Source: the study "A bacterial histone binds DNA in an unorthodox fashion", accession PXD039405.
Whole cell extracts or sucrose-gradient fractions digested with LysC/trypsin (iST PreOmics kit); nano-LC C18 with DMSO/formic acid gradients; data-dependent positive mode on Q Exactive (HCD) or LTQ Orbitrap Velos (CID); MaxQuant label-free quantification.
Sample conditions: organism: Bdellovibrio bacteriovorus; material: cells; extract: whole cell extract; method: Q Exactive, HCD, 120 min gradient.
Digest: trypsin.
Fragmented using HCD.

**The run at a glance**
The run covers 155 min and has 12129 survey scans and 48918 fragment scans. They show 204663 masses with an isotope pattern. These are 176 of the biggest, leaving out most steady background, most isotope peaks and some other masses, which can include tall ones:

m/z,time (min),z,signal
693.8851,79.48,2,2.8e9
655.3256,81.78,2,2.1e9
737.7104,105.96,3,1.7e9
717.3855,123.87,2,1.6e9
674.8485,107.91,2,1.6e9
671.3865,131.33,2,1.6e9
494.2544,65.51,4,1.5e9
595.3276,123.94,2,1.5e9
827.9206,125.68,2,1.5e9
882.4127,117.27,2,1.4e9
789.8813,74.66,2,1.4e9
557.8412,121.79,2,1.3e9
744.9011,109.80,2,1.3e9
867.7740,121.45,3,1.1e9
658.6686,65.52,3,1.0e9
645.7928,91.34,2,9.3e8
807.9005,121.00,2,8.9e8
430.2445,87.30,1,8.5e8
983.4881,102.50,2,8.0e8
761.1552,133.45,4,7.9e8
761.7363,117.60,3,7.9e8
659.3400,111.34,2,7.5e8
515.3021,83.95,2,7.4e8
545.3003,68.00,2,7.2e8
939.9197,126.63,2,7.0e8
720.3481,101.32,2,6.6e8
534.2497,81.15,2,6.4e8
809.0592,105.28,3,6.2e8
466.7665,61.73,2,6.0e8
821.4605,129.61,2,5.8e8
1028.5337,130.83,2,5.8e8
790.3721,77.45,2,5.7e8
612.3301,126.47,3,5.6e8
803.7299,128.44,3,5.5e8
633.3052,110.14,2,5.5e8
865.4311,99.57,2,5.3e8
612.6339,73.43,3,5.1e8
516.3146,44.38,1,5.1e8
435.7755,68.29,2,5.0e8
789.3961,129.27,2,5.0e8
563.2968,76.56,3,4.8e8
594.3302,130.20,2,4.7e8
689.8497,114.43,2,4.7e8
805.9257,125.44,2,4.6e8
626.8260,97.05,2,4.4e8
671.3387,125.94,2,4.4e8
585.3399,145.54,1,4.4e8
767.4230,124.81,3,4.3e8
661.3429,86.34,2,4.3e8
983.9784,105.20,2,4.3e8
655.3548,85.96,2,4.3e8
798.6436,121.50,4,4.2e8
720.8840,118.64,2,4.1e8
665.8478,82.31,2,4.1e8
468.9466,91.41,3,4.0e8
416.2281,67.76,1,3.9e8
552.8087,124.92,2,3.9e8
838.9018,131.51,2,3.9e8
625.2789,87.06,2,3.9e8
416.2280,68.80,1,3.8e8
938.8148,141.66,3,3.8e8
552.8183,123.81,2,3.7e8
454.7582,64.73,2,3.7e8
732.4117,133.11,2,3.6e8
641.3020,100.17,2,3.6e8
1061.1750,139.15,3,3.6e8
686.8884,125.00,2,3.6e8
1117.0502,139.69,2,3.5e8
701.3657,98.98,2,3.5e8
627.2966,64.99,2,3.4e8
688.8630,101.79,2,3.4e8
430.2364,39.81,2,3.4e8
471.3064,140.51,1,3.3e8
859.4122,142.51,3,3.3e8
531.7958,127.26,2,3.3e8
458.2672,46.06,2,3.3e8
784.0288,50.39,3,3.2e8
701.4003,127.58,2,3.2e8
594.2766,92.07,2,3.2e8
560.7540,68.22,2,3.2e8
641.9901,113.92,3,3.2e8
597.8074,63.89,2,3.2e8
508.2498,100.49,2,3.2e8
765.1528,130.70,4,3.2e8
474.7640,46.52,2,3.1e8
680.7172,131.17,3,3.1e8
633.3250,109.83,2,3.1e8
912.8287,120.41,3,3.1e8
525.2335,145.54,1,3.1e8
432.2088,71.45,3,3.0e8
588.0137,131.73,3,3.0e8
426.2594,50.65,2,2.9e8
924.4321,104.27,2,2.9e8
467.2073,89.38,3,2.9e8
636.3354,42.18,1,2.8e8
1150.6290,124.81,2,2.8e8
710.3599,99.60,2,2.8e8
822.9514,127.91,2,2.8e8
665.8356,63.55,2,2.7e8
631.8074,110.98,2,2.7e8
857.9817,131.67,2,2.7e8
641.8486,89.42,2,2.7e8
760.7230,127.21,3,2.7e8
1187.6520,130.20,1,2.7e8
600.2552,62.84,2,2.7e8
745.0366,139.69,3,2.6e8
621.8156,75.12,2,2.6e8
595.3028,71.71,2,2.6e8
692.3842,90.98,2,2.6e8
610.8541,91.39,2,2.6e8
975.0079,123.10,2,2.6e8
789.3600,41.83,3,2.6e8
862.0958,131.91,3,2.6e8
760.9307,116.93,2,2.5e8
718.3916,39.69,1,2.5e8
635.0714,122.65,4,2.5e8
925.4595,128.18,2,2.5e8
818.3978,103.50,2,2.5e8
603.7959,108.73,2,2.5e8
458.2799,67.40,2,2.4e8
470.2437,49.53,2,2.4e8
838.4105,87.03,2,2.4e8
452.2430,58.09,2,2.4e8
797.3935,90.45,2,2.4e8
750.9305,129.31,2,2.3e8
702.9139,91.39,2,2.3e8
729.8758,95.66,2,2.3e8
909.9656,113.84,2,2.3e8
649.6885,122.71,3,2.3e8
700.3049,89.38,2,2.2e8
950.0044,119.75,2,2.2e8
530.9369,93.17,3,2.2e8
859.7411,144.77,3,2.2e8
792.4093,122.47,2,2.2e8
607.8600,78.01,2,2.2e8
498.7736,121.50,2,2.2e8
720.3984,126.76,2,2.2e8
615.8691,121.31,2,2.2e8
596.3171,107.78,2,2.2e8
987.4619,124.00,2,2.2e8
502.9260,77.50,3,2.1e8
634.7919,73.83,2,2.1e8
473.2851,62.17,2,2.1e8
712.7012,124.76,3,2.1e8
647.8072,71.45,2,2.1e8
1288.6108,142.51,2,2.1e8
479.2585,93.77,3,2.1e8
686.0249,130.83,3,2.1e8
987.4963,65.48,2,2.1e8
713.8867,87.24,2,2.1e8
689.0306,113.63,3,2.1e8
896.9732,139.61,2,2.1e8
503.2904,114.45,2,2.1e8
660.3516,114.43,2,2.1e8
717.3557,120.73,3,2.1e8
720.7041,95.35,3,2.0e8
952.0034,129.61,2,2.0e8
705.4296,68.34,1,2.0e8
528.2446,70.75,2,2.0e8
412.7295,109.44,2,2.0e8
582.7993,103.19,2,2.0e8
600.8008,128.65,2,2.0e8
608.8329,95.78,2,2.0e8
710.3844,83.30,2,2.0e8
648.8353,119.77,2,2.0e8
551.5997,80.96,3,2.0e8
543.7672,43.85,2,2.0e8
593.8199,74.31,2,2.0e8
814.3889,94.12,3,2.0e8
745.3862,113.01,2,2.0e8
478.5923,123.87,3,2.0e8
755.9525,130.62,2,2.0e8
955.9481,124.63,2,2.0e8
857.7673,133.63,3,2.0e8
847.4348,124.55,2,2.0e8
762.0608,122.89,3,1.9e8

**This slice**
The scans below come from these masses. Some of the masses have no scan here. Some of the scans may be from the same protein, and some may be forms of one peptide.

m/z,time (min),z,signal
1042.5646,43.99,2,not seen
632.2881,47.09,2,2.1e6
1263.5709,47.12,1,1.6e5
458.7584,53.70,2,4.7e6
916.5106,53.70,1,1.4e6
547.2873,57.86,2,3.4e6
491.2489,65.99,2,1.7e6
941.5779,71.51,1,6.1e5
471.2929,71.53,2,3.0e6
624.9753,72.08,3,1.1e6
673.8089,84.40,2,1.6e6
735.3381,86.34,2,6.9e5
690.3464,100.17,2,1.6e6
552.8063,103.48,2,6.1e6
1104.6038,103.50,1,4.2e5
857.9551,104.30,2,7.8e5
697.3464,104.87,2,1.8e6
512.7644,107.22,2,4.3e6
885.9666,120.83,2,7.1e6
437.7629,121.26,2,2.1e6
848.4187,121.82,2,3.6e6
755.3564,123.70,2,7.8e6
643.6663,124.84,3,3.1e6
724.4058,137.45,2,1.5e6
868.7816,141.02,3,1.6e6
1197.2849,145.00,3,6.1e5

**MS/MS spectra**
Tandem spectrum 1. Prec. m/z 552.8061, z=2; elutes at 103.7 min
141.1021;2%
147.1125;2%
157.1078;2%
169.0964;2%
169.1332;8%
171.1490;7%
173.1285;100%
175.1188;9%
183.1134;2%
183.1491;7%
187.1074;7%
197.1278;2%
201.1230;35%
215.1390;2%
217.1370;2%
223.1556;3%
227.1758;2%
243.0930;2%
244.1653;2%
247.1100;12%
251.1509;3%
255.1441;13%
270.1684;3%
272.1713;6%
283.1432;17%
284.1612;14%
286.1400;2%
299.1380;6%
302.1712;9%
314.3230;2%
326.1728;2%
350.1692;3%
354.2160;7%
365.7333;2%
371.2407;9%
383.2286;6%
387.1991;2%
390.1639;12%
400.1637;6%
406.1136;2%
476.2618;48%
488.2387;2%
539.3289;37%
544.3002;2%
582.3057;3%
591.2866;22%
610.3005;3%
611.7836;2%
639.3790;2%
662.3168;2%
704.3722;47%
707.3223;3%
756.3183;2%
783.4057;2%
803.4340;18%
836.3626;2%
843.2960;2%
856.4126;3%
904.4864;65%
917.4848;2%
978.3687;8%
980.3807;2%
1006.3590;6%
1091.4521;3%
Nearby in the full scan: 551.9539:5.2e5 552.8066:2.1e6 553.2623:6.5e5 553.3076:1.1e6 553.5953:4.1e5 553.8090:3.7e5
Assigned peaks:
mz,ion
175.1188,y1
272.1713,y2
476.2618,y4
591.2866,y5
704.3722,y6
803.4340,y7
904.4864,y8
201.1230,b2
302.1712,b3
157.1078,y1-H2O
255.1441,y2-NH3
183.1134,b2-H2O
284.1612,b3-H2O
383.2286,b4-H2O
173.1285,a2
286.1400,int. LDG
Rank 1: TVTVLDGFPR
Confidence: 99%
Source protein: Putative translation initiation factor SUI1 (yciH, Q6MR67)

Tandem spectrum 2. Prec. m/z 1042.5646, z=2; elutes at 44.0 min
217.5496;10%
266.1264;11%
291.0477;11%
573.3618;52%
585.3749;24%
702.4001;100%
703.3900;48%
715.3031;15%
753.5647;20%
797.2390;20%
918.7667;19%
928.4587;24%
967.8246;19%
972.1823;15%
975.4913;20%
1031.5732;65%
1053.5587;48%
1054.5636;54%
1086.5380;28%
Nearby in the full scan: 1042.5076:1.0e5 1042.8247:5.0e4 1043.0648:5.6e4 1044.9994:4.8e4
Assigned peaks: no ion series assigned
Rank 1: no peptide assigned

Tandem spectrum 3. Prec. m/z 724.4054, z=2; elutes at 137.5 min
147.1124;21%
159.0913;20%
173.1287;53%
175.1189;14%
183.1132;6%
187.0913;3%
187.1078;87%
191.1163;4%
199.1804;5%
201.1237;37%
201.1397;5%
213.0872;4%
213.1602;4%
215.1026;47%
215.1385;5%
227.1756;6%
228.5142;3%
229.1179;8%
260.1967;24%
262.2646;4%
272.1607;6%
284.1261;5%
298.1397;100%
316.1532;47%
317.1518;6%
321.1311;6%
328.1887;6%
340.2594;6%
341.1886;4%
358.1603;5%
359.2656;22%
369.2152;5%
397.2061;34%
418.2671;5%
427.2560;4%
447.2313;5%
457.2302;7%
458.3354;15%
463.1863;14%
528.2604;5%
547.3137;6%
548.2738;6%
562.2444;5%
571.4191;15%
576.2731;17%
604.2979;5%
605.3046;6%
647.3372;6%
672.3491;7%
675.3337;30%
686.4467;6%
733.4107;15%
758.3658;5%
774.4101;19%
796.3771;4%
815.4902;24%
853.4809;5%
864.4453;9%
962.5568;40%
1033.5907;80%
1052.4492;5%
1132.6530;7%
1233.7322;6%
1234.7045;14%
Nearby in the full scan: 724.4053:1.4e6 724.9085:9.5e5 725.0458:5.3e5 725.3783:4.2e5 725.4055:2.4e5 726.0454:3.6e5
Assigned peaks:
mz,ion
147.1124,y1
260.1967,y2
359.2656,y3
458.3354,y4
571.4191,y5
686.4467,y6
815.4902,y7
962.5568,y8
1033.5907,y9
1132.6530,y10
215.1026,b2
316.1532,b3
298.1397,b3-H2O
397.2061,b4-H2O
187.1078,a2
173.1287,int. VT-CO
183.1132,int. VT-H2O
201.1237,int. VT
213.1602,int. LV
229.1179,int. DL
272.1607,int. TVA
328.1887,int. DLV
358.1603,int. EDL
427.2560,int. DLVV
457.2302,int. EDLV
463.1863,int. AFED
Rank 1: DVTVAFEDLVVLK
Confidence: 99%
Source protein: ABC transporter, ATP-binding protein (Bd3807, Q6MGW2)
Likely also present: ILLVYEDYADLMSVEGTLK, charge 3, m/z 724.71; its peaks: b2 227.1756, b3 340.2594, y4 418.2671, y7 733.4107, y8 864.4453

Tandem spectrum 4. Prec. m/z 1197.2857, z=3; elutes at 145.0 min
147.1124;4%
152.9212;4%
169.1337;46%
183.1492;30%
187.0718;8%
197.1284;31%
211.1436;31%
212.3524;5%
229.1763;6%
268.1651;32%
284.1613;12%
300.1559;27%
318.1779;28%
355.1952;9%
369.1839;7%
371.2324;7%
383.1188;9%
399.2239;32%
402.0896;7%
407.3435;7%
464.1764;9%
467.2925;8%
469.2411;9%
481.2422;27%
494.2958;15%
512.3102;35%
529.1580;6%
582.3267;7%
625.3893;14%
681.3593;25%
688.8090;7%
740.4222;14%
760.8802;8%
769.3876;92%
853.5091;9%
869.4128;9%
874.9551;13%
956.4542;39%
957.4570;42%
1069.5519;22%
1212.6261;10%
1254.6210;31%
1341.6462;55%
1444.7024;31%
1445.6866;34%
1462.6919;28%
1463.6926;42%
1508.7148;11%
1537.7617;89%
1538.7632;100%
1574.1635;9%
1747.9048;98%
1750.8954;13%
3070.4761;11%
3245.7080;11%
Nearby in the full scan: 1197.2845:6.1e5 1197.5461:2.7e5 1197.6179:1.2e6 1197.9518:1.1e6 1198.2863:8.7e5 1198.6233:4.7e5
Assigned peaks:
mz,ion
147.1124,y1
318.1779,y3
481.2422,y4
681.3593,y6
869.4128,y8
956.4542,y9
1069.5519,y10
1254.6210,y12
1341.6462,y13
1537.7617,y15
769.3876,y15(2+)
1747.9048,y17
187.0718,b2
300.1559,b3
399.2239,b4
512.3102,b5
625.3893,b6
740.4222,b7
853.5091,b8
1462.6919,b13
760.8802,y15-NH3(2+)
494.2958,b5-H2O
1444.7024,b13-H2O
371.2324,a4
169.1337,int. PV-CO
183.1492,int. LP-CO
197.1284,int. PV
211.1436,int. LP
268.1651,int. PVA
284.1613,int. SPV
355.1952,int. SPVA
469.2411,int. PVSGQ
582.3267,int. PVSGQI
957.4570,y9 isotope
1463.6926,b13 isotope
1538.7632,y15 isotope
Rank 1: EGLVILDIEDDYSPVALPLPVSGQISGMSLYGNK
Confidence: 99%
Source protein: Uncharacterized protein (Bd1355, Q6MNA5)

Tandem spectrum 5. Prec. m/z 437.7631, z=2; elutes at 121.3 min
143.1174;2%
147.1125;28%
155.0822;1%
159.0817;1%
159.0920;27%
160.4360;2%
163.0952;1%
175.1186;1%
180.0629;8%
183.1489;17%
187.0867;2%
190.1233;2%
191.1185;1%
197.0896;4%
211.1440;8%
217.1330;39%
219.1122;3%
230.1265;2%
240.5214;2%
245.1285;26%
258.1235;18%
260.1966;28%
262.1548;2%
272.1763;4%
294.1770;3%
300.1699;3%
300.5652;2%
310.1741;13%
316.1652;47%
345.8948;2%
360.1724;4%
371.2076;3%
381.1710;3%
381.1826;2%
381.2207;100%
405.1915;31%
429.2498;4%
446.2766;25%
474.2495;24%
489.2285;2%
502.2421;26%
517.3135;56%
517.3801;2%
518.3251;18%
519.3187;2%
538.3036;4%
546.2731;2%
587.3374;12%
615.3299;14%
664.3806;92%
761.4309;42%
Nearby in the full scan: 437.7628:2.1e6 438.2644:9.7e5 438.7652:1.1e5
Assigned peaks:
mz,ion
147.1125,y1
260.1966,y2
446.2766,y3
517.3135,y4
664.3806,y5
761.4309,y6
381.2207,y6(2+)
211.1440,b2
429.2498,b4
615.3299,b5
183.1489,a2
587.3374,a5
191.1185,int. FA-CO
217.1330,int. PF-CO
219.1122,int. FA
230.1265,int. AW-CO
245.1285,int. PF
258.1235,int. AW
272.1763,int. WL-CO
300.1699,int. WL
316.1652,int. PFA
371.2076,int. AWL
405.1915,int. FAW
502.2421,int. PFAW
159.0920,immonium W
Rank 1: LPFAWLK
Confidence: 99%
Source protein: Uncharacterized protein (Bd1355, Q6MNA5)

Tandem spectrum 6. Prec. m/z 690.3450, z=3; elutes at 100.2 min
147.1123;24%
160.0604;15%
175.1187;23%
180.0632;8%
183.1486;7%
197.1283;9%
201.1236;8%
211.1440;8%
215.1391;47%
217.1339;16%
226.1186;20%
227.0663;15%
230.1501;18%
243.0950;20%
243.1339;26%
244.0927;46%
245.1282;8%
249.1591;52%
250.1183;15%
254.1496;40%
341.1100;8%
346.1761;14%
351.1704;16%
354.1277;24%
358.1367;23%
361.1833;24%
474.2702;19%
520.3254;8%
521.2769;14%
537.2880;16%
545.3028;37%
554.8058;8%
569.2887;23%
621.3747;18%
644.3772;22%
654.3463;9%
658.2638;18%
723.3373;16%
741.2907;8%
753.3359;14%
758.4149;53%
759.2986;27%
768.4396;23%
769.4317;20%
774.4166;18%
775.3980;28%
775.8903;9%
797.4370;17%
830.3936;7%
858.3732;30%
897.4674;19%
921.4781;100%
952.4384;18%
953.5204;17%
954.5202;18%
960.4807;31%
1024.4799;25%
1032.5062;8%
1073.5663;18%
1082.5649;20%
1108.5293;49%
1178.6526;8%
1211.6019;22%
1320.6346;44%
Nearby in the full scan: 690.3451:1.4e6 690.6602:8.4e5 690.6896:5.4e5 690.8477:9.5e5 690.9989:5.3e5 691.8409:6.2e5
Assigned peaks:
mz,ion
175.1187,y1
520.3254,y4
621.3747,y5
768.4396,y6
953.5204,y8
1082.5649,y9
658.2638,b5
759.2986,b6
858.3732,b7
741.2907,b6-H2O
954.5202,y8 isotope
Rank 1: C[Carbamidomethyl]RPEDTVQEGQFTVVFR picked at isotope +1
Confidence: 80%
Close rivals: C[Carbamidomethyl]RPEDTVQ[Deamidated]EGQFTVVFR (confidence 10%)
The extra dalton could be deamidation or an isotope peak.
Source protein: Putative translation initiation factor SUI1 (yciH, Q6MR67)

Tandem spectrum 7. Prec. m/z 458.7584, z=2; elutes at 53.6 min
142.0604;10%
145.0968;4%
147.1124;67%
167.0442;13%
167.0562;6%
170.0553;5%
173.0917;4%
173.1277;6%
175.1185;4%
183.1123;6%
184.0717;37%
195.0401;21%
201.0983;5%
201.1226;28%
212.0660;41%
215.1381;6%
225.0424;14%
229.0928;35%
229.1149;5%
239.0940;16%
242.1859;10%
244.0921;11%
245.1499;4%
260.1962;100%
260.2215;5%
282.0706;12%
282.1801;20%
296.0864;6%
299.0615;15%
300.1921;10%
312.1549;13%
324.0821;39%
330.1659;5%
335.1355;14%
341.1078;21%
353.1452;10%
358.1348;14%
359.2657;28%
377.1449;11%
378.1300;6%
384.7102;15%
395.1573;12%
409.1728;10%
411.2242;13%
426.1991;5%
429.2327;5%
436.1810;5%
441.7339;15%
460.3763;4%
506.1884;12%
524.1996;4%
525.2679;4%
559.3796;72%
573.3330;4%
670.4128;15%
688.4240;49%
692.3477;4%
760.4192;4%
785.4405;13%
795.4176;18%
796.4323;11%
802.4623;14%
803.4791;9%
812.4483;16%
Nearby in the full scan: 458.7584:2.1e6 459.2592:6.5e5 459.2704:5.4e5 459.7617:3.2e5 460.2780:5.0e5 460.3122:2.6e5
Assigned peaks:
mz,ion
147.1124,y1
260.1962,y2
359.2657,y3
559.3796,y5
688.4240,y6
802.4623,y7
229.0928,b2
358.1348,b3
242.1859,y2-H2O
670.4128,y6-H2O
785.4405,y7-NH3
212.0660,b2-NH3
341.1078,b3-NH3
201.0983,a2
173.1277,int. VT-CO
183.1123,int. VT-H2O
201.1226,int. VT
244.0921,int. NE
282.1801,int. VTV-H2O
300.1921,int. VTV
312.1549,int. EVT-H2O
330.1659,int. EVT
429.2327,int. EVTV
Rank 1: NNEVTVLK
Confidence: 99%
Source protein: Alpha-beta hydrolase superfamily protein (Bd0201, Q6MR93)

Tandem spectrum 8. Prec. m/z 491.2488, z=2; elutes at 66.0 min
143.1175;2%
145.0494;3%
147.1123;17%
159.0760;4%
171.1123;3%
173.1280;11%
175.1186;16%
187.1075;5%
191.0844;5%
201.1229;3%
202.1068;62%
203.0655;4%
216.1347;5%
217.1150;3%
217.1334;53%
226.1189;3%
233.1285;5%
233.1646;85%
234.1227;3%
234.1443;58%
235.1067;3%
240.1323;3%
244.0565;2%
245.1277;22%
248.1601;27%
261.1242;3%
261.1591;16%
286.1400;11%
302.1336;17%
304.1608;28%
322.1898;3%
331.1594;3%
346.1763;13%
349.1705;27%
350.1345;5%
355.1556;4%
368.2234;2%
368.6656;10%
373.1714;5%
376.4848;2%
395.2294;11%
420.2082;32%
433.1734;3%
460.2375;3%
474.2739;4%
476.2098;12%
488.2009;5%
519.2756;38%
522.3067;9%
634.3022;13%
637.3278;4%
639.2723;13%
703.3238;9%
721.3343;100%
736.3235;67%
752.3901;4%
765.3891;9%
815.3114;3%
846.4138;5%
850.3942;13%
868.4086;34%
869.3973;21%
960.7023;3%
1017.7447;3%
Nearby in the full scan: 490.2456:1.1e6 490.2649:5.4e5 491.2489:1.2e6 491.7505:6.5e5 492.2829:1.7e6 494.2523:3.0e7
Assigned peaks:
mz,ion
147.1123,y1
234.1443,y2
349.1705,y3
420.2082,y4
519.2756,y5
634.3022,y6
721.3343,y7
868.4086,y8
261.1591,b2
216.1347,y2-H2O
217.1150,y2-NH3
331.1594,y3-H2O
703.3238,y7-H2O
850.3942,y8-H2O
233.1646,a2
143.1175,int. VA-CO
171.1123,int. VA
203.0655,int. SD
235.1067,int. FS
286.1400,int. DVA
302.1336,int. SDV
350.1345,int. FSD
373.1714,int. SDVA
Rank 1: LFSDVADSK
Confidence: 99%
Source protein: Uncharacterized protein (Bd1355, Q6MNA5)

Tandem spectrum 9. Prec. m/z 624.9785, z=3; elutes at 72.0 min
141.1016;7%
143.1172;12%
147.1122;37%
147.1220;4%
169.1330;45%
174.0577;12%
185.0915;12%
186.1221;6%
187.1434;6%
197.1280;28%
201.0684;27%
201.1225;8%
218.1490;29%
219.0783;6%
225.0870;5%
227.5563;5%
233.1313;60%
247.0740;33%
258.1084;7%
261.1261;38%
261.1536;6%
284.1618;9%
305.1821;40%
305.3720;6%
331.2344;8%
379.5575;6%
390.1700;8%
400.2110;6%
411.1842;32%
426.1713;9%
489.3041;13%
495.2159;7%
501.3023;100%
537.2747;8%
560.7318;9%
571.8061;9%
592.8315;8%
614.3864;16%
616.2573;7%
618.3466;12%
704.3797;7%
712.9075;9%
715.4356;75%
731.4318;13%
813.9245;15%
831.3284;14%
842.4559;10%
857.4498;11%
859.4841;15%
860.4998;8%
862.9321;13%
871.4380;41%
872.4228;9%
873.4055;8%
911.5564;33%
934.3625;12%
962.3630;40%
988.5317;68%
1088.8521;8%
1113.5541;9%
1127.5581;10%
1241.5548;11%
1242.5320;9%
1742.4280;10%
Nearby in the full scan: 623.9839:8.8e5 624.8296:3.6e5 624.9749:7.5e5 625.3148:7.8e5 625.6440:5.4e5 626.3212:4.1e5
Assigned peaks:
mz,ion
147.1122,y1
218.1490,y2
305.1821,y3
501.3023,y5
614.3864,y6
715.4356,y7
911.5564,y9
813.9245,y15(2+)
871.4380,y16(2+)
247.0740,b2
962.3630,b8
201.1225,y2-NH3
704.3797,y13-NH3(2+)
862.9321,y16-NH3(2+)
219.0783,a2
934.3625,a8
169.1330,int. PV-CO
197.1280,int. PV
284.1618,int. PVS
Rank 1: MDSDDRNQPVTLPVSAK
Confidence: 99%
Source protein: Uncharacterized protein (Bd1355, Q6MNA5)

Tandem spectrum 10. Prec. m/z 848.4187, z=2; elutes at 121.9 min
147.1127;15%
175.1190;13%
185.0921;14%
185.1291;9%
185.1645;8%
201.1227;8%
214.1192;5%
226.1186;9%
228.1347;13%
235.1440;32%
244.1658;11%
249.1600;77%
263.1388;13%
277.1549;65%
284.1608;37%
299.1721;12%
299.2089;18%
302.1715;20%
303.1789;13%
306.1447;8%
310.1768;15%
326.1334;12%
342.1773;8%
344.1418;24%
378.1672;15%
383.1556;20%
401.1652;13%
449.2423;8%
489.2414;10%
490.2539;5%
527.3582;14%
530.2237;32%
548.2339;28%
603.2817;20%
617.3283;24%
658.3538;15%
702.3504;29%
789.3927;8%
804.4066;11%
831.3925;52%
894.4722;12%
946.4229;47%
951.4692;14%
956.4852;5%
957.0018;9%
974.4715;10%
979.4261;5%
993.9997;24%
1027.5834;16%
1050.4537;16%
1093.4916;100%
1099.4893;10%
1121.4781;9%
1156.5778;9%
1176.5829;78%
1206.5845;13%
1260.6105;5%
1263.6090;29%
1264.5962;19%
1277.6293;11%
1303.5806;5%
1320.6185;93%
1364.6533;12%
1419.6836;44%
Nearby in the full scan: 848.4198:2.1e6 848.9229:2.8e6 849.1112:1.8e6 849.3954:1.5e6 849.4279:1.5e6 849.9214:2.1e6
Assigned peaks:
mz,ion
175.1190,y1
303.1789,y2
489.2414,y4
603.2817,y5
702.3504,y6
831.3925,y7
946.4229,y8
1093.4916,y9
1206.5845,y10
1263.6090,y11
1320.6185,y12
1419.6836,y13
277.1549,b2
1264.5962,b12
1303.5806,y12-NH3
249.1600,a2
214.1192,int. VN
228.1347,int. GGI
235.1440,int. YV-CO
263.1388,int. YV
Rank 1: LYVGGIFDEVNGEQR
Confidence: 99%
Source protein: Uncharacterized protein (Bd1355, Q6MNA5)

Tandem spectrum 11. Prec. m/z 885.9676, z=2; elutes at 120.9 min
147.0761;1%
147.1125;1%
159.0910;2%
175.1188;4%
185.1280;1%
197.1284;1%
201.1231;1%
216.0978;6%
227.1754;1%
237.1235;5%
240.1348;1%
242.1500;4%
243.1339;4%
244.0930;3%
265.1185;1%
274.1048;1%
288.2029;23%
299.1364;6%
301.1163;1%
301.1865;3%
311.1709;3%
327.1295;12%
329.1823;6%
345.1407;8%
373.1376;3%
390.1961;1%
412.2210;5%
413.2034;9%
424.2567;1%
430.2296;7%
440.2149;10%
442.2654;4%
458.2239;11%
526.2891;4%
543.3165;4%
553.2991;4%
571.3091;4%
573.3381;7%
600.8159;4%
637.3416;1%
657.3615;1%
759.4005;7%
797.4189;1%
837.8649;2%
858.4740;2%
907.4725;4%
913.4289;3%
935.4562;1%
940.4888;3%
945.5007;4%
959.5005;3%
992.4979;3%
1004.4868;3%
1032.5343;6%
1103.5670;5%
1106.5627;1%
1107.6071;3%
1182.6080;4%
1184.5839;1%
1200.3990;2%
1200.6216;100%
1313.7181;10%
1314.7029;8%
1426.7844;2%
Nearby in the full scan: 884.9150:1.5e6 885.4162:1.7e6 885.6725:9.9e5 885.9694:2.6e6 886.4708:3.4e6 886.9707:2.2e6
Assigned peaks:
mz,ion
175.1188,y1
288.2029,y2
573.3381,y5
759.4005,y7
858.4740,y8
945.5007,y9
1032.5343,y10
1103.5670,y11
1200.6216,y12
600.8159,y12(2+)
1313.7181,y13
657.3615,y13(2+)
1426.7844,y14
274.1048,b3
345.1407,b4
458.2239,b5
571.3091,b6
1182.6080,y12-H2O
327.1295,b4-H2O
440.2149,b5-H2O
553.2991,b6-H2O
430.2296,a5
543.3165,a6
185.1280,int. AL
216.0978,int. SGA
227.1754,int. LL
242.1500,int. GAL
244.0930,int. GEG
329.1823,int. SGAL
Rank 1: ESGALLPASSVGEGLDLR
Confidence: 99%
Source protein: Uncharacterized protein (Bd1355, Q6MNA5)

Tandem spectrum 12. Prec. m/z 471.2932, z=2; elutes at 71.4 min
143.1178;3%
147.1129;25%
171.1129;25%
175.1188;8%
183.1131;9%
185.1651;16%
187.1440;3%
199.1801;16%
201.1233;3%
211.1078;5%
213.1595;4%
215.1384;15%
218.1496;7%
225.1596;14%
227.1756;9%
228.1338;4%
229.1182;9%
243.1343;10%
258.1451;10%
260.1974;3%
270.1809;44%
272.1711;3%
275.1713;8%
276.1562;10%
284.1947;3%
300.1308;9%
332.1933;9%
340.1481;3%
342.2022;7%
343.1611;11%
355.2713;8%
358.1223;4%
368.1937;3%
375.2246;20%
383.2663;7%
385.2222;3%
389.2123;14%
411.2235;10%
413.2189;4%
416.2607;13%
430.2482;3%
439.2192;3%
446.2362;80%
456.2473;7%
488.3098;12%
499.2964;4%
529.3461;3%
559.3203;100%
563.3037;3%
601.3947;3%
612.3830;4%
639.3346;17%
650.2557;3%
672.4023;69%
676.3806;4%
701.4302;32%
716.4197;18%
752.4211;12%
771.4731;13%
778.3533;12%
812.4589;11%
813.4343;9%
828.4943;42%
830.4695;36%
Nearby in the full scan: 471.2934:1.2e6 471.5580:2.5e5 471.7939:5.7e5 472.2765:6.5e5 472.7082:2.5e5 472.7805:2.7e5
Assigned peaks:
mz,ion
147.1129,y1
218.1496,y2
275.1713,y3
332.1933,y4
389.2123,y5
446.2362,y6
559.3203,y7
672.4023,y8
771.4731,y9
828.4943,y10
171.1129,b2
270.1809,b3
383.2663,b4
201.1233,y2-NH3
258.1451,y3-NH3
143.1178,a2
355.2713,a4
185.1651,int. VI-CO
199.1801,int. IL-CO
213.1595,int. VI
227.1756,int. IL
228.1338,int. LGG
284.1947,int. ILG
Rank 1: IGVILGGGGAK
Confidence: 99%
Source protein: Alpha-beta hydrolase superfamily protein (Bd0201, Q6MR93)

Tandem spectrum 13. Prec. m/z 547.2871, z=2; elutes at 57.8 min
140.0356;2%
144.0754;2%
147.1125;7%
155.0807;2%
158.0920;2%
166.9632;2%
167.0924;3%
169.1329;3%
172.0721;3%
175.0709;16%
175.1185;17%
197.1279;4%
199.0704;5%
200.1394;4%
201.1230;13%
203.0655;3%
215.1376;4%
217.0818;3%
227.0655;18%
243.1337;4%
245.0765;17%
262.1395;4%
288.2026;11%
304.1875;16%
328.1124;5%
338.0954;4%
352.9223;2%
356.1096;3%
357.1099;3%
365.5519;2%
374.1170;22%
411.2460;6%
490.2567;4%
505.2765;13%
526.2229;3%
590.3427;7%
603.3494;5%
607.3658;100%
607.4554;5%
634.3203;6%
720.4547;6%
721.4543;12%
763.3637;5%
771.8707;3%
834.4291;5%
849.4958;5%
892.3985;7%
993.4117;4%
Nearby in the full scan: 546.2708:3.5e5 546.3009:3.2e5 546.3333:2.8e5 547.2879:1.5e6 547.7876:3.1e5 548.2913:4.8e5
Assigned peaks:
mz,ion
175.1185,y1
411.2460,y3
607.3658,y5
304.1875,y5(2+)
720.4547,y6
849.4958,y7
245.0765,b2
374.1170,b3
158.0920,y1-NH3
590.3427,y5-NH3
227.0655,b2-H2O
356.1096,b3-H2O
217.0818,a2
169.1329,int. PV-CO
197.1279,int. PV
215.1376,int. EL-CO
243.1337,int. EL
Rank 1: EDELPVVHR
Confidence: 99%
Source protein: Uncharacterized protein (Bd1355, Q6MNA5)
Likely also present: DSEEEGGPFK, charge 2, m/z 547.74; its peaks: y1 147.1125, b2 203.0655, y5 505.2765, y6 634.3203, y7 763.3637, y8 892.3985

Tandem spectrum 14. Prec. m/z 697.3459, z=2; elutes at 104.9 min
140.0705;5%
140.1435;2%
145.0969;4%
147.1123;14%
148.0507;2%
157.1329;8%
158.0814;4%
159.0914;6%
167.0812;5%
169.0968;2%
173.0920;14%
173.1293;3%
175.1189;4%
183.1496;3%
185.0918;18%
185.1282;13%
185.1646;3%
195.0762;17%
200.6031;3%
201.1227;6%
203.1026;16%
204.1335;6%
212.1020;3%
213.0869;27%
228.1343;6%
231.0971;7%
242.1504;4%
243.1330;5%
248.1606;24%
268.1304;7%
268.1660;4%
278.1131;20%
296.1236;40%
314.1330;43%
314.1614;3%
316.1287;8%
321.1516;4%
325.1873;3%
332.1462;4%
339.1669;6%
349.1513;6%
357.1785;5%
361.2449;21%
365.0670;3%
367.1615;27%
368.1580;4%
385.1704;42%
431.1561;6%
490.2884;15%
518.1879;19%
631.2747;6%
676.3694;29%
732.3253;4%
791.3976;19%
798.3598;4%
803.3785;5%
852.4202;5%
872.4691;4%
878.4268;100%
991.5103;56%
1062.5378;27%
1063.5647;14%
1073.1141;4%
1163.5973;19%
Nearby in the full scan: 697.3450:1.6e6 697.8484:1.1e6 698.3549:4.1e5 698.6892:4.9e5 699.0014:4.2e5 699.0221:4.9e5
Assigned peaks:
mz,ion
147.1123,y1
248.1606,y2
361.2449,y3
490.2884,y4
676.3694,y5
791.3976,y6
878.4268,y7
991.5103,y8
1062.5378,y9
1163.5973,y10
231.0971,b2
332.1462,b3
213.0869,b2-H2O
314.1330,b3-H2O
385.1704,b4-H2O
203.1026,a2
145.0969,int. TA-CO
157.1329,int. AL-CO
173.0920,int. TA
173.1293,int. LS-CO
185.1282,int. AL
201.1227,int. LS
243.1330,int. EI
316.1287,int. WE
431.1561,int. DWE
518.1879,int. SDWE
159.0914,immonium W
Rank 1: ETTALSDWEITK
Confidence: 99%
Source protein: ABC transporter, ATP-binding protein (Bd3807, Q6MGW2)

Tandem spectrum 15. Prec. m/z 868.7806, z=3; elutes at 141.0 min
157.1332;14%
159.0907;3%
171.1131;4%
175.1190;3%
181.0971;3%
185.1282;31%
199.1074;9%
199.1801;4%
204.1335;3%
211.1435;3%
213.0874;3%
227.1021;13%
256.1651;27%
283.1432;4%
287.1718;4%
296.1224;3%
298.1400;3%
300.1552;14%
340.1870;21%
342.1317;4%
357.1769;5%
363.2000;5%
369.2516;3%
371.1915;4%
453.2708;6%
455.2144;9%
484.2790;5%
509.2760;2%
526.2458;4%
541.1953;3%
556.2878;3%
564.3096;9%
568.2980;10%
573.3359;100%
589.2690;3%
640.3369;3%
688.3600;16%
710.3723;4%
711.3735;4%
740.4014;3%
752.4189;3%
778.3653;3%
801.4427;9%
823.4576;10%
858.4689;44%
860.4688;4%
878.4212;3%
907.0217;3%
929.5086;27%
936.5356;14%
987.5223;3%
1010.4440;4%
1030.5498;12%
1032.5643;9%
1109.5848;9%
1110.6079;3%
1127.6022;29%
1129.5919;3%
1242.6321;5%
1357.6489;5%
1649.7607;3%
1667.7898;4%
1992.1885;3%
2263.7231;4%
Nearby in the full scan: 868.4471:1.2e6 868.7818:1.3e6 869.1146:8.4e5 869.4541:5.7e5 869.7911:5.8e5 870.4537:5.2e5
Assigned peaks:
mz,ion
175.1190,y1
363.2000,y3
573.3359,y5
287.1718,y5(2+)
688.3600,y6
801.4427,y7
858.4689,y8
929.5086,y9
1030.5498,y10
1127.6022,y11
564.3096,y11(2+)
1242.6321,y12
1357.6489,y13
1667.7898,y15
185.1282,b2
256.1651,b3
369.2516,b4
484.2790,b5
710.3723,b7
823.4576,b8
936.5356,b9
1109.5848,y11-H2O
1649.7607,y15-H2O
157.1332,a2
171.1131,int. GL
181.0971,int. PT-H2O
199.1074,int. PT
211.1435,int. PI
213.0874,int. DP
227.1021,int. PE
300.1552,int. ALD
340.1870,int. PEI
342.1317,int. DPE
357.1769,int. AGLD
453.2708,int. PEII
455.2144,int. LDPE
541.1953,int. FYDD
711.3735,b7 isotope
Rank 1: ALALDPEIIFYDDPTAGLDPITSR picked at isotope +1
Confidence: 99%
Source protein: ABC transporter, ATP-binding protein (Bd3807, Q6MGW2)

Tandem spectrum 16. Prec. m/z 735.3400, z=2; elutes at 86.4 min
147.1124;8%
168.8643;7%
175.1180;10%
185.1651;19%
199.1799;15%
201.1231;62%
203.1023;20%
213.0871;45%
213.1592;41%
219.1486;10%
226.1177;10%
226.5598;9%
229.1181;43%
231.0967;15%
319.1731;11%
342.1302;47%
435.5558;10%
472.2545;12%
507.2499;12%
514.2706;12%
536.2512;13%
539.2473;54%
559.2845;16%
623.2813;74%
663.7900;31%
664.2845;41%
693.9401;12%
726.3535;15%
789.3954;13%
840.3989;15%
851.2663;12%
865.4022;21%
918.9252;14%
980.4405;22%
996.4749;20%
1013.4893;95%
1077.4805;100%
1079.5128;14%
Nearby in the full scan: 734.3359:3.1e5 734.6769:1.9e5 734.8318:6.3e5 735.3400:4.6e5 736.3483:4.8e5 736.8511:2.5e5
Assigned peaks:
mz,ion
147.1124,y1
536.2512,y5
623.2813,y6
865.4022,y8
980.4405,y9
1077.4805,y10
539.2473,y10(2+)
229.1181,b2
472.2545,y5-CH4SO
559.2845,y6-CH4SO
1013.4893,y10-CH4SO
507.2499,y10-CH4SO(2+)
201.1231,a2
342.1302,int. PDE
Rank 1: DLYPDEISGGM[Oxidation]QK picked at isotope +1
Confidence: 99%
Source protein: ABC transporter, ATP-binding protein (Bd3807, Q6MGW2)

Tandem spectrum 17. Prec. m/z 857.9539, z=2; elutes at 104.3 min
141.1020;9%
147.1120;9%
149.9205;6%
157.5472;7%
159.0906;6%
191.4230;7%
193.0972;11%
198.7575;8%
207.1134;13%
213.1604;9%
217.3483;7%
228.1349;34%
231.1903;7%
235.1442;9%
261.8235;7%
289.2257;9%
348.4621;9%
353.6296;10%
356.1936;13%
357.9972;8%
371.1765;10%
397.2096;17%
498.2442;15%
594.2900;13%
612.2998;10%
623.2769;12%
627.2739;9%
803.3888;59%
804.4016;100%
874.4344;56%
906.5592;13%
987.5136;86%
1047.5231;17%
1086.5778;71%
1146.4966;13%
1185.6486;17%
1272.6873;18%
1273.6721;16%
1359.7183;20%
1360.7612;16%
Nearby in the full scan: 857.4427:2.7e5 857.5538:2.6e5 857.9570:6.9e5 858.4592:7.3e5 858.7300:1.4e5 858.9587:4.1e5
Assigned peaks:
mz,ion
147.1120,y1
397.2096,y3
803.3888,y7
874.4344,y8
987.5136,y9
1086.5778,y10
1185.6486,y11
1272.6873,y12
1359.7183,y13
228.1349,b2
356.1936,b3
612.2998,b6-NH3
213.1604,int. VL
Rank 1: INQSSVVLAGTFTYSK
Confidence: 99%
Source protein: Uncharacterized protein (Bd1355, Q6MNA5)

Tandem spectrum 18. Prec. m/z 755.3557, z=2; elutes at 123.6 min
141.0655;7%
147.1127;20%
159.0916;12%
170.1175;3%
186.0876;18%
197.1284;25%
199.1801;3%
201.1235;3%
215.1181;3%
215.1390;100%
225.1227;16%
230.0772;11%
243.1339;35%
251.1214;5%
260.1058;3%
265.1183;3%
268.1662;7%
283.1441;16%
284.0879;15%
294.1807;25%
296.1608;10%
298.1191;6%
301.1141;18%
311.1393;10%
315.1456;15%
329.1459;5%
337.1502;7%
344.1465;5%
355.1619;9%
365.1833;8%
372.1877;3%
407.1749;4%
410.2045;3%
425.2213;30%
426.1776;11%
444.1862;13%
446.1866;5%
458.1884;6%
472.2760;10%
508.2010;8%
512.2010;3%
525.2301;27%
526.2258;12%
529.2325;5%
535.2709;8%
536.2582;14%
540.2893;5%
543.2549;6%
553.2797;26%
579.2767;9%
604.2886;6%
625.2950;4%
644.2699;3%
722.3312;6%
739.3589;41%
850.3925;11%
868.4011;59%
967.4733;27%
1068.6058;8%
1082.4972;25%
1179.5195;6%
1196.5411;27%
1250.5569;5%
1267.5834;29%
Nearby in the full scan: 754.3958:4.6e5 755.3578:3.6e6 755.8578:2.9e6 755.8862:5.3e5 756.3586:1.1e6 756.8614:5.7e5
Assigned peaks:
mz,ion
147.1127,y1
294.1807,y2
425.2213,y3
553.2797,y4
739.3589,y5
868.4011,y6
967.4733,y7
1082.4972,y8
1196.5411,y9
1267.5834,y10
243.1339,b2
535.2709,y4-H2O
536.2582,y4-NH3
722.3312,y5-NH3
850.3925,y6-H2O
1179.5195,y9-NH3
1250.5569,y10-NH3
225.1227,b2-H2O
296.1608,b3-H2O
410.2045,b4-H2O
525.2301,b5-H2O
215.1390,a2
186.0876,int. AN
230.0772,int. ND
260.1058,int. QM
301.1141,int. AND
315.1456,int. WQ
329.1459,int. NDV
344.1465,int. DVE
407.1749,int. QMF
426.1776,int. EWQ-H2O
444.1862,int. EWQ
446.1866,int. WQM
458.1884,int. NDVE
543.2549,int. VEWQ
159.0916,immonium W
Rank 1: ELANDVEWQMFK
Confidence: 99%
Source protein: Alpha-beta hydrolase superfamily protein (Bd0201, Q6MR93)

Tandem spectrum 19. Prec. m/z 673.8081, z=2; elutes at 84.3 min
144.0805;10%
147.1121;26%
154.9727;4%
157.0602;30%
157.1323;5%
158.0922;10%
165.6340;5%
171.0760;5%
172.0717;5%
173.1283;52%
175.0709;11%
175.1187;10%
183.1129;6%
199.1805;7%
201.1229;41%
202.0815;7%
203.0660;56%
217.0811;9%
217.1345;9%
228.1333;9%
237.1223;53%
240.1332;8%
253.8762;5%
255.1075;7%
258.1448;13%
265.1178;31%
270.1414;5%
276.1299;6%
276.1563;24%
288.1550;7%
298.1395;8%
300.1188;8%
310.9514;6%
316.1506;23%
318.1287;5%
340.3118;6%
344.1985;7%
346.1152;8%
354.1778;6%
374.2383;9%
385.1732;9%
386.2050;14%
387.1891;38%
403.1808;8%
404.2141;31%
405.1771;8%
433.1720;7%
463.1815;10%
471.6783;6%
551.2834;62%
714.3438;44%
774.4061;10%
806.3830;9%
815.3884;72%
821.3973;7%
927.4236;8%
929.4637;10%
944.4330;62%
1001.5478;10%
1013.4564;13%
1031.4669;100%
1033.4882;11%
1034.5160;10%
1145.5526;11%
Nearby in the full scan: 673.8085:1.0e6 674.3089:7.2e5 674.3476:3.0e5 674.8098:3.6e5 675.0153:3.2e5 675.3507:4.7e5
Assigned peaks:
mz,ion
147.1121,y1
276.1563,y2
404.2141,y3
551.2834,y4
714.3438,y5
815.3884,y6
944.4330,y7
1031.4669,y8
203.0660,b2
316.1506,b3
403.1808,b4
258.1448,y2-H2O
386.2050,y3-H2O
387.1891,y3-NH3
1013.4564,y8-H2O
298.1395,b3-H2O
385.1732,b4-H2O
175.0709,a2
288.1550,a3
173.1283,int. LS-CO
183.1129,int. LS-H2O
201.1229,int. LS
217.0811,int. SE
237.1223,int. TY-CO
265.1178,int. TY
300.1188,int. SET-H2O
318.1287,int. SET
405.1771,int. FQE
Rank 1: SDLSETYFQEK
Confidence: 99%
Source protein: Uncharacterized protein (Bd1355, Q6MNA5)

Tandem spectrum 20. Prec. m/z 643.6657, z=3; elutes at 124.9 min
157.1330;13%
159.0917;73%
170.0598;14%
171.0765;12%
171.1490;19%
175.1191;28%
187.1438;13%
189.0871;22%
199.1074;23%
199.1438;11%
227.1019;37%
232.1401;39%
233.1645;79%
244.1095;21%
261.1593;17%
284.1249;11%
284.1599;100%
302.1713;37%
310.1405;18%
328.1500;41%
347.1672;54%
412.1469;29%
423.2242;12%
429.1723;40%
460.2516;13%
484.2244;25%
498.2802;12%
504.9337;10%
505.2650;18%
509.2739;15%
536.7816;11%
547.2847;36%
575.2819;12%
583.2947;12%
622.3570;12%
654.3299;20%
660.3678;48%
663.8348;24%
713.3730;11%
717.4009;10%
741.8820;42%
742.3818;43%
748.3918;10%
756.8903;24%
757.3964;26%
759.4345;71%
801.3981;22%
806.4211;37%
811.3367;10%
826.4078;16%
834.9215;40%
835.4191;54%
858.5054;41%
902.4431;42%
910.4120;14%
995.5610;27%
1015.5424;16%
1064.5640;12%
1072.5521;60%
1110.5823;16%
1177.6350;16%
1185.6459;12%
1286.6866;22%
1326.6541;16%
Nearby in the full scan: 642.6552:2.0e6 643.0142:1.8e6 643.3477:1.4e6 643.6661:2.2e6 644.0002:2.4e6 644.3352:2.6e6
Assigned peaks:
mz,ion
175.1191,y1
347.1672,y3
460.2516,y4
547.2847,y5
660.3678,y6
759.4345,y7
858.5054,y8
995.5610,y9
498.2802,y9(2+)
1110.5823,y10
1326.6541,y12
663.8348,y12(2+)
713.3730,y13(2+)
741.8820,y14(2+)
834.9215,y15(2+)
261.1593,b2
826.4078,y15-NH3(2+)
801.3981,b7-H2O
233.1645,a2
159.0917,immonium W
742.3818,y14(2+) isotope
835.4191,y15(2+) isotope
Rank 1: FLWGVSEDHVVLSLGDR
Confidence: 99%
Source protein: Uncharacterized protein (Bd1355, Q6MNA5)

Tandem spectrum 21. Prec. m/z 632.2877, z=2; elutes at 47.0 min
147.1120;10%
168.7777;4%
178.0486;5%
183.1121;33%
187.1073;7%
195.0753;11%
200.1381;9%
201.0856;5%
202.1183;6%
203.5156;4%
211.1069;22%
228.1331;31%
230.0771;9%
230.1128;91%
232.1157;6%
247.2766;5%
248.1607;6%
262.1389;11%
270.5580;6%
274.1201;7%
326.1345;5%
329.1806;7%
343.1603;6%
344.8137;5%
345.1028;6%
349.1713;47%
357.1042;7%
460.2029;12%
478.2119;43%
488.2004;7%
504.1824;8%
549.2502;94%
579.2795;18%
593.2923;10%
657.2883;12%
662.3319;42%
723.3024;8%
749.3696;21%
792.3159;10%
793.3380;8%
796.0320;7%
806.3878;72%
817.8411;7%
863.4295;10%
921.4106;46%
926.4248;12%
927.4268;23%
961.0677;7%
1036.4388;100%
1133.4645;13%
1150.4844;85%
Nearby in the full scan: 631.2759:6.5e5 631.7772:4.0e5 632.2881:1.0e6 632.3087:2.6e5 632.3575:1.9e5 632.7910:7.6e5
Assigned peaks:
mz,ion
147.1120,y1
262.1389,y2
349.1713,y3
478.2119,y4
549.2502,y5
662.3319,y6
749.3696,y7
806.3878,y8
921.4106,y9
1036.4388,y10
1150.4844,y11
228.1331,b2
343.1603,b3
460.2029,y4-H2O
1133.4645,y11-NH3
211.1069,b2-NH3
326.1345,b3-NH3
200.1381,a2
201.0856,int. AE
230.0771,int. ND
329.1806,int. GSIA
345.1028,int. NDD
Rank 1: INDDGSIAESDK
Confidence: 99%
Source protein: Uncharacterized protein (Bd1355, Q6MNA5)

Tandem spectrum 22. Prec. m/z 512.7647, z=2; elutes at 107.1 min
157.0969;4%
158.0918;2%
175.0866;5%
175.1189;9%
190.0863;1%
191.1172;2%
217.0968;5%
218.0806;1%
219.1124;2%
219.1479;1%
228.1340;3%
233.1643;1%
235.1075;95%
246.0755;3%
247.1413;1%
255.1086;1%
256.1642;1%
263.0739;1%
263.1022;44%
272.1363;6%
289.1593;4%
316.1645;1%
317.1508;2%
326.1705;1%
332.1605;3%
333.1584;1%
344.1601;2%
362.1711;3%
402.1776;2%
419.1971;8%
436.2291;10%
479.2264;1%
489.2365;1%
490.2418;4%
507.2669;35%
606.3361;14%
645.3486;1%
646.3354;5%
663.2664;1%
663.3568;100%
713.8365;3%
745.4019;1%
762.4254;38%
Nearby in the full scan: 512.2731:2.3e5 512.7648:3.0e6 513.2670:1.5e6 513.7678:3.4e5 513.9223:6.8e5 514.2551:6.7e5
Assigned peaks:
mz,ion
175.1189,y1
289.1593,y2
436.2291,y3
507.2669,y4
606.3361,y5
663.3568,y6
762.4254,y7
263.1022,b2
362.1711,b3
158.0918,y1-NH3
272.1363,y2-NH3
490.2418,y4-NH3
646.3354,y6-NH3
745.4019,y7-NH3
344.1601,b3-H2O
235.1075,a2
157.0969,int. VG
191.1172,int. AF-CO
219.1124,int. AF
228.1340,int. GVA
256.1642,int. VGV
333.1584,int. AFN
Rank 1: DFVGVAFNR
Confidence: 99%
Source protein: Alpha-beta hydrolase superfamily protein (Bd0201, Q6MR93)

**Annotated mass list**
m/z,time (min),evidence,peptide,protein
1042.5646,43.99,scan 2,unknown,-
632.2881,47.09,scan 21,INDDGSIAESDK,Uncharacterized protein (Q6MNA5)
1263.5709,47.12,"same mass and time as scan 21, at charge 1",INDDGSIAESDK,Uncharacterized protein (Q6MNA5)
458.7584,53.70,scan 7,NNEVTVLK,Alpha-beta hydrolase superfamily protein (Q6MR93)
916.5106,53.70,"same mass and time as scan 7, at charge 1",NNEVTVLK,Alpha-beta hydrolase superfamily protein (Q6MR93)
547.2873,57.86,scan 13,EDELPVVHR,Uncharacterized protein (Q6MNA5)
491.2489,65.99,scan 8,LFSDVADSK,Uncharacterized protein (Q6MNA5)
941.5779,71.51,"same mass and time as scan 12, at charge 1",IGVILGGGGAK,Alpha-beta hydrolase superfamily protein (Q6MR93)
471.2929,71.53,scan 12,IGVILGGGGAK,Alpha-beta hydrolase superfamily protein (Q6MR93)
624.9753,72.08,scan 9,MDSDDRNQPVTLPVSAK,Uncharacterized protein (Q6MNA5)
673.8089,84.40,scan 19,SDLSETYFQEK,Uncharacterized protein (Q6MNA5)
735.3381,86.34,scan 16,DLYPDEISGGM[Oxidation]QK picked at isotope +1,"ABC transporter, ATP-binding protein (Q6MGW2)"
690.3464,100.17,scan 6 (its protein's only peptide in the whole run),C[Carbamidomethyl]RPEDTVQEGQFTVVFR picked at isotope +1 (uncertain),yciH (rests on one peptide)
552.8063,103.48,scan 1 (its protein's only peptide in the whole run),TVTVLDGFPR,yciH (rests on one peptide)
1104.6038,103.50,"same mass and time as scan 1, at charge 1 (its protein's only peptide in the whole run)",TVTVLDGFPR,yciH (rests on one peptide)
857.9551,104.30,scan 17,INQSSVVLAGTFTYSK,Uncharacterized protein (Q6MNA5)
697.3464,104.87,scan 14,ETTALSDWEITK,"ABC transporter, ATP-binding protein (Q6MGW2)"
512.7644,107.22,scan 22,DFVGVAFNR,Alpha-beta hydrolase superfamily protein (Q6MR93)
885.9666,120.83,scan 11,ESGALLPASSVGEGLDLR,Uncharacterized protein (Q6MNA5)
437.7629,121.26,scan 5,LPFAWLK,Uncharacterized protein (Q6MNA5)
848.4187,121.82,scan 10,LYVGGIFDEVNGEQR,Uncharacterized protein (Q6MNA5)
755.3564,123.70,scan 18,ELANDVEWQMFK,Alpha-beta hydrolase superfamily protein (Q6MR93)
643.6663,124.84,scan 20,FLWGVSEDHVVLSLGDR,Uncharacterized protein (Q6MNA5)
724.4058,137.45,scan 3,DVTVAFEDLVVLK,"ABC transporter, ATP-binding protein (Q6MGW2)"
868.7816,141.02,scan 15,ALALDPEIIFYDDPTAGLDPITSR picked at isotope +1,"ABC transporter, ATP-binding protein (Q6MGW2)"
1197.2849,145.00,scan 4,EGLVILDIEDDYSPVALPLPVSGQISGMSLYGNK,Uncharacterized protein (Q6MNA5)

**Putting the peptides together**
- Scans 1 and 6: 2 peptides of Putative translation initiation factor SUI1 (yciH, Q6MR67). These scans cover residues 30-46 and 56-65 of its 120 residues.
- Scans 3, 14, 15 and 16: 4 peptides of ABC transporter, ATP-binding protein (Bd3807, Q6MGW2). These scans cover residues 8-20, 107-118, 134-146 and 153-176 of its 252 residues.
- Scans 4, 5, 8, 9, 10, 11, 13, 17, 19, 20 and 21: 11 peptides of Uncharacterized protein (Bd1355, Q6MNA5). These scans cover residues 141-157, 213-235, 261-278, 421-437, 444-454, 524-572, 720-728 and 745-765 of its 777 residues.
- Scans 7, 12, 18 and 22: 4 peptides of Alpha-beta hydrolase superfamily protein (Bd0201, Q6MR93). These scans cover residues 70-80, 118-129 and 147-163 of its 319 residues.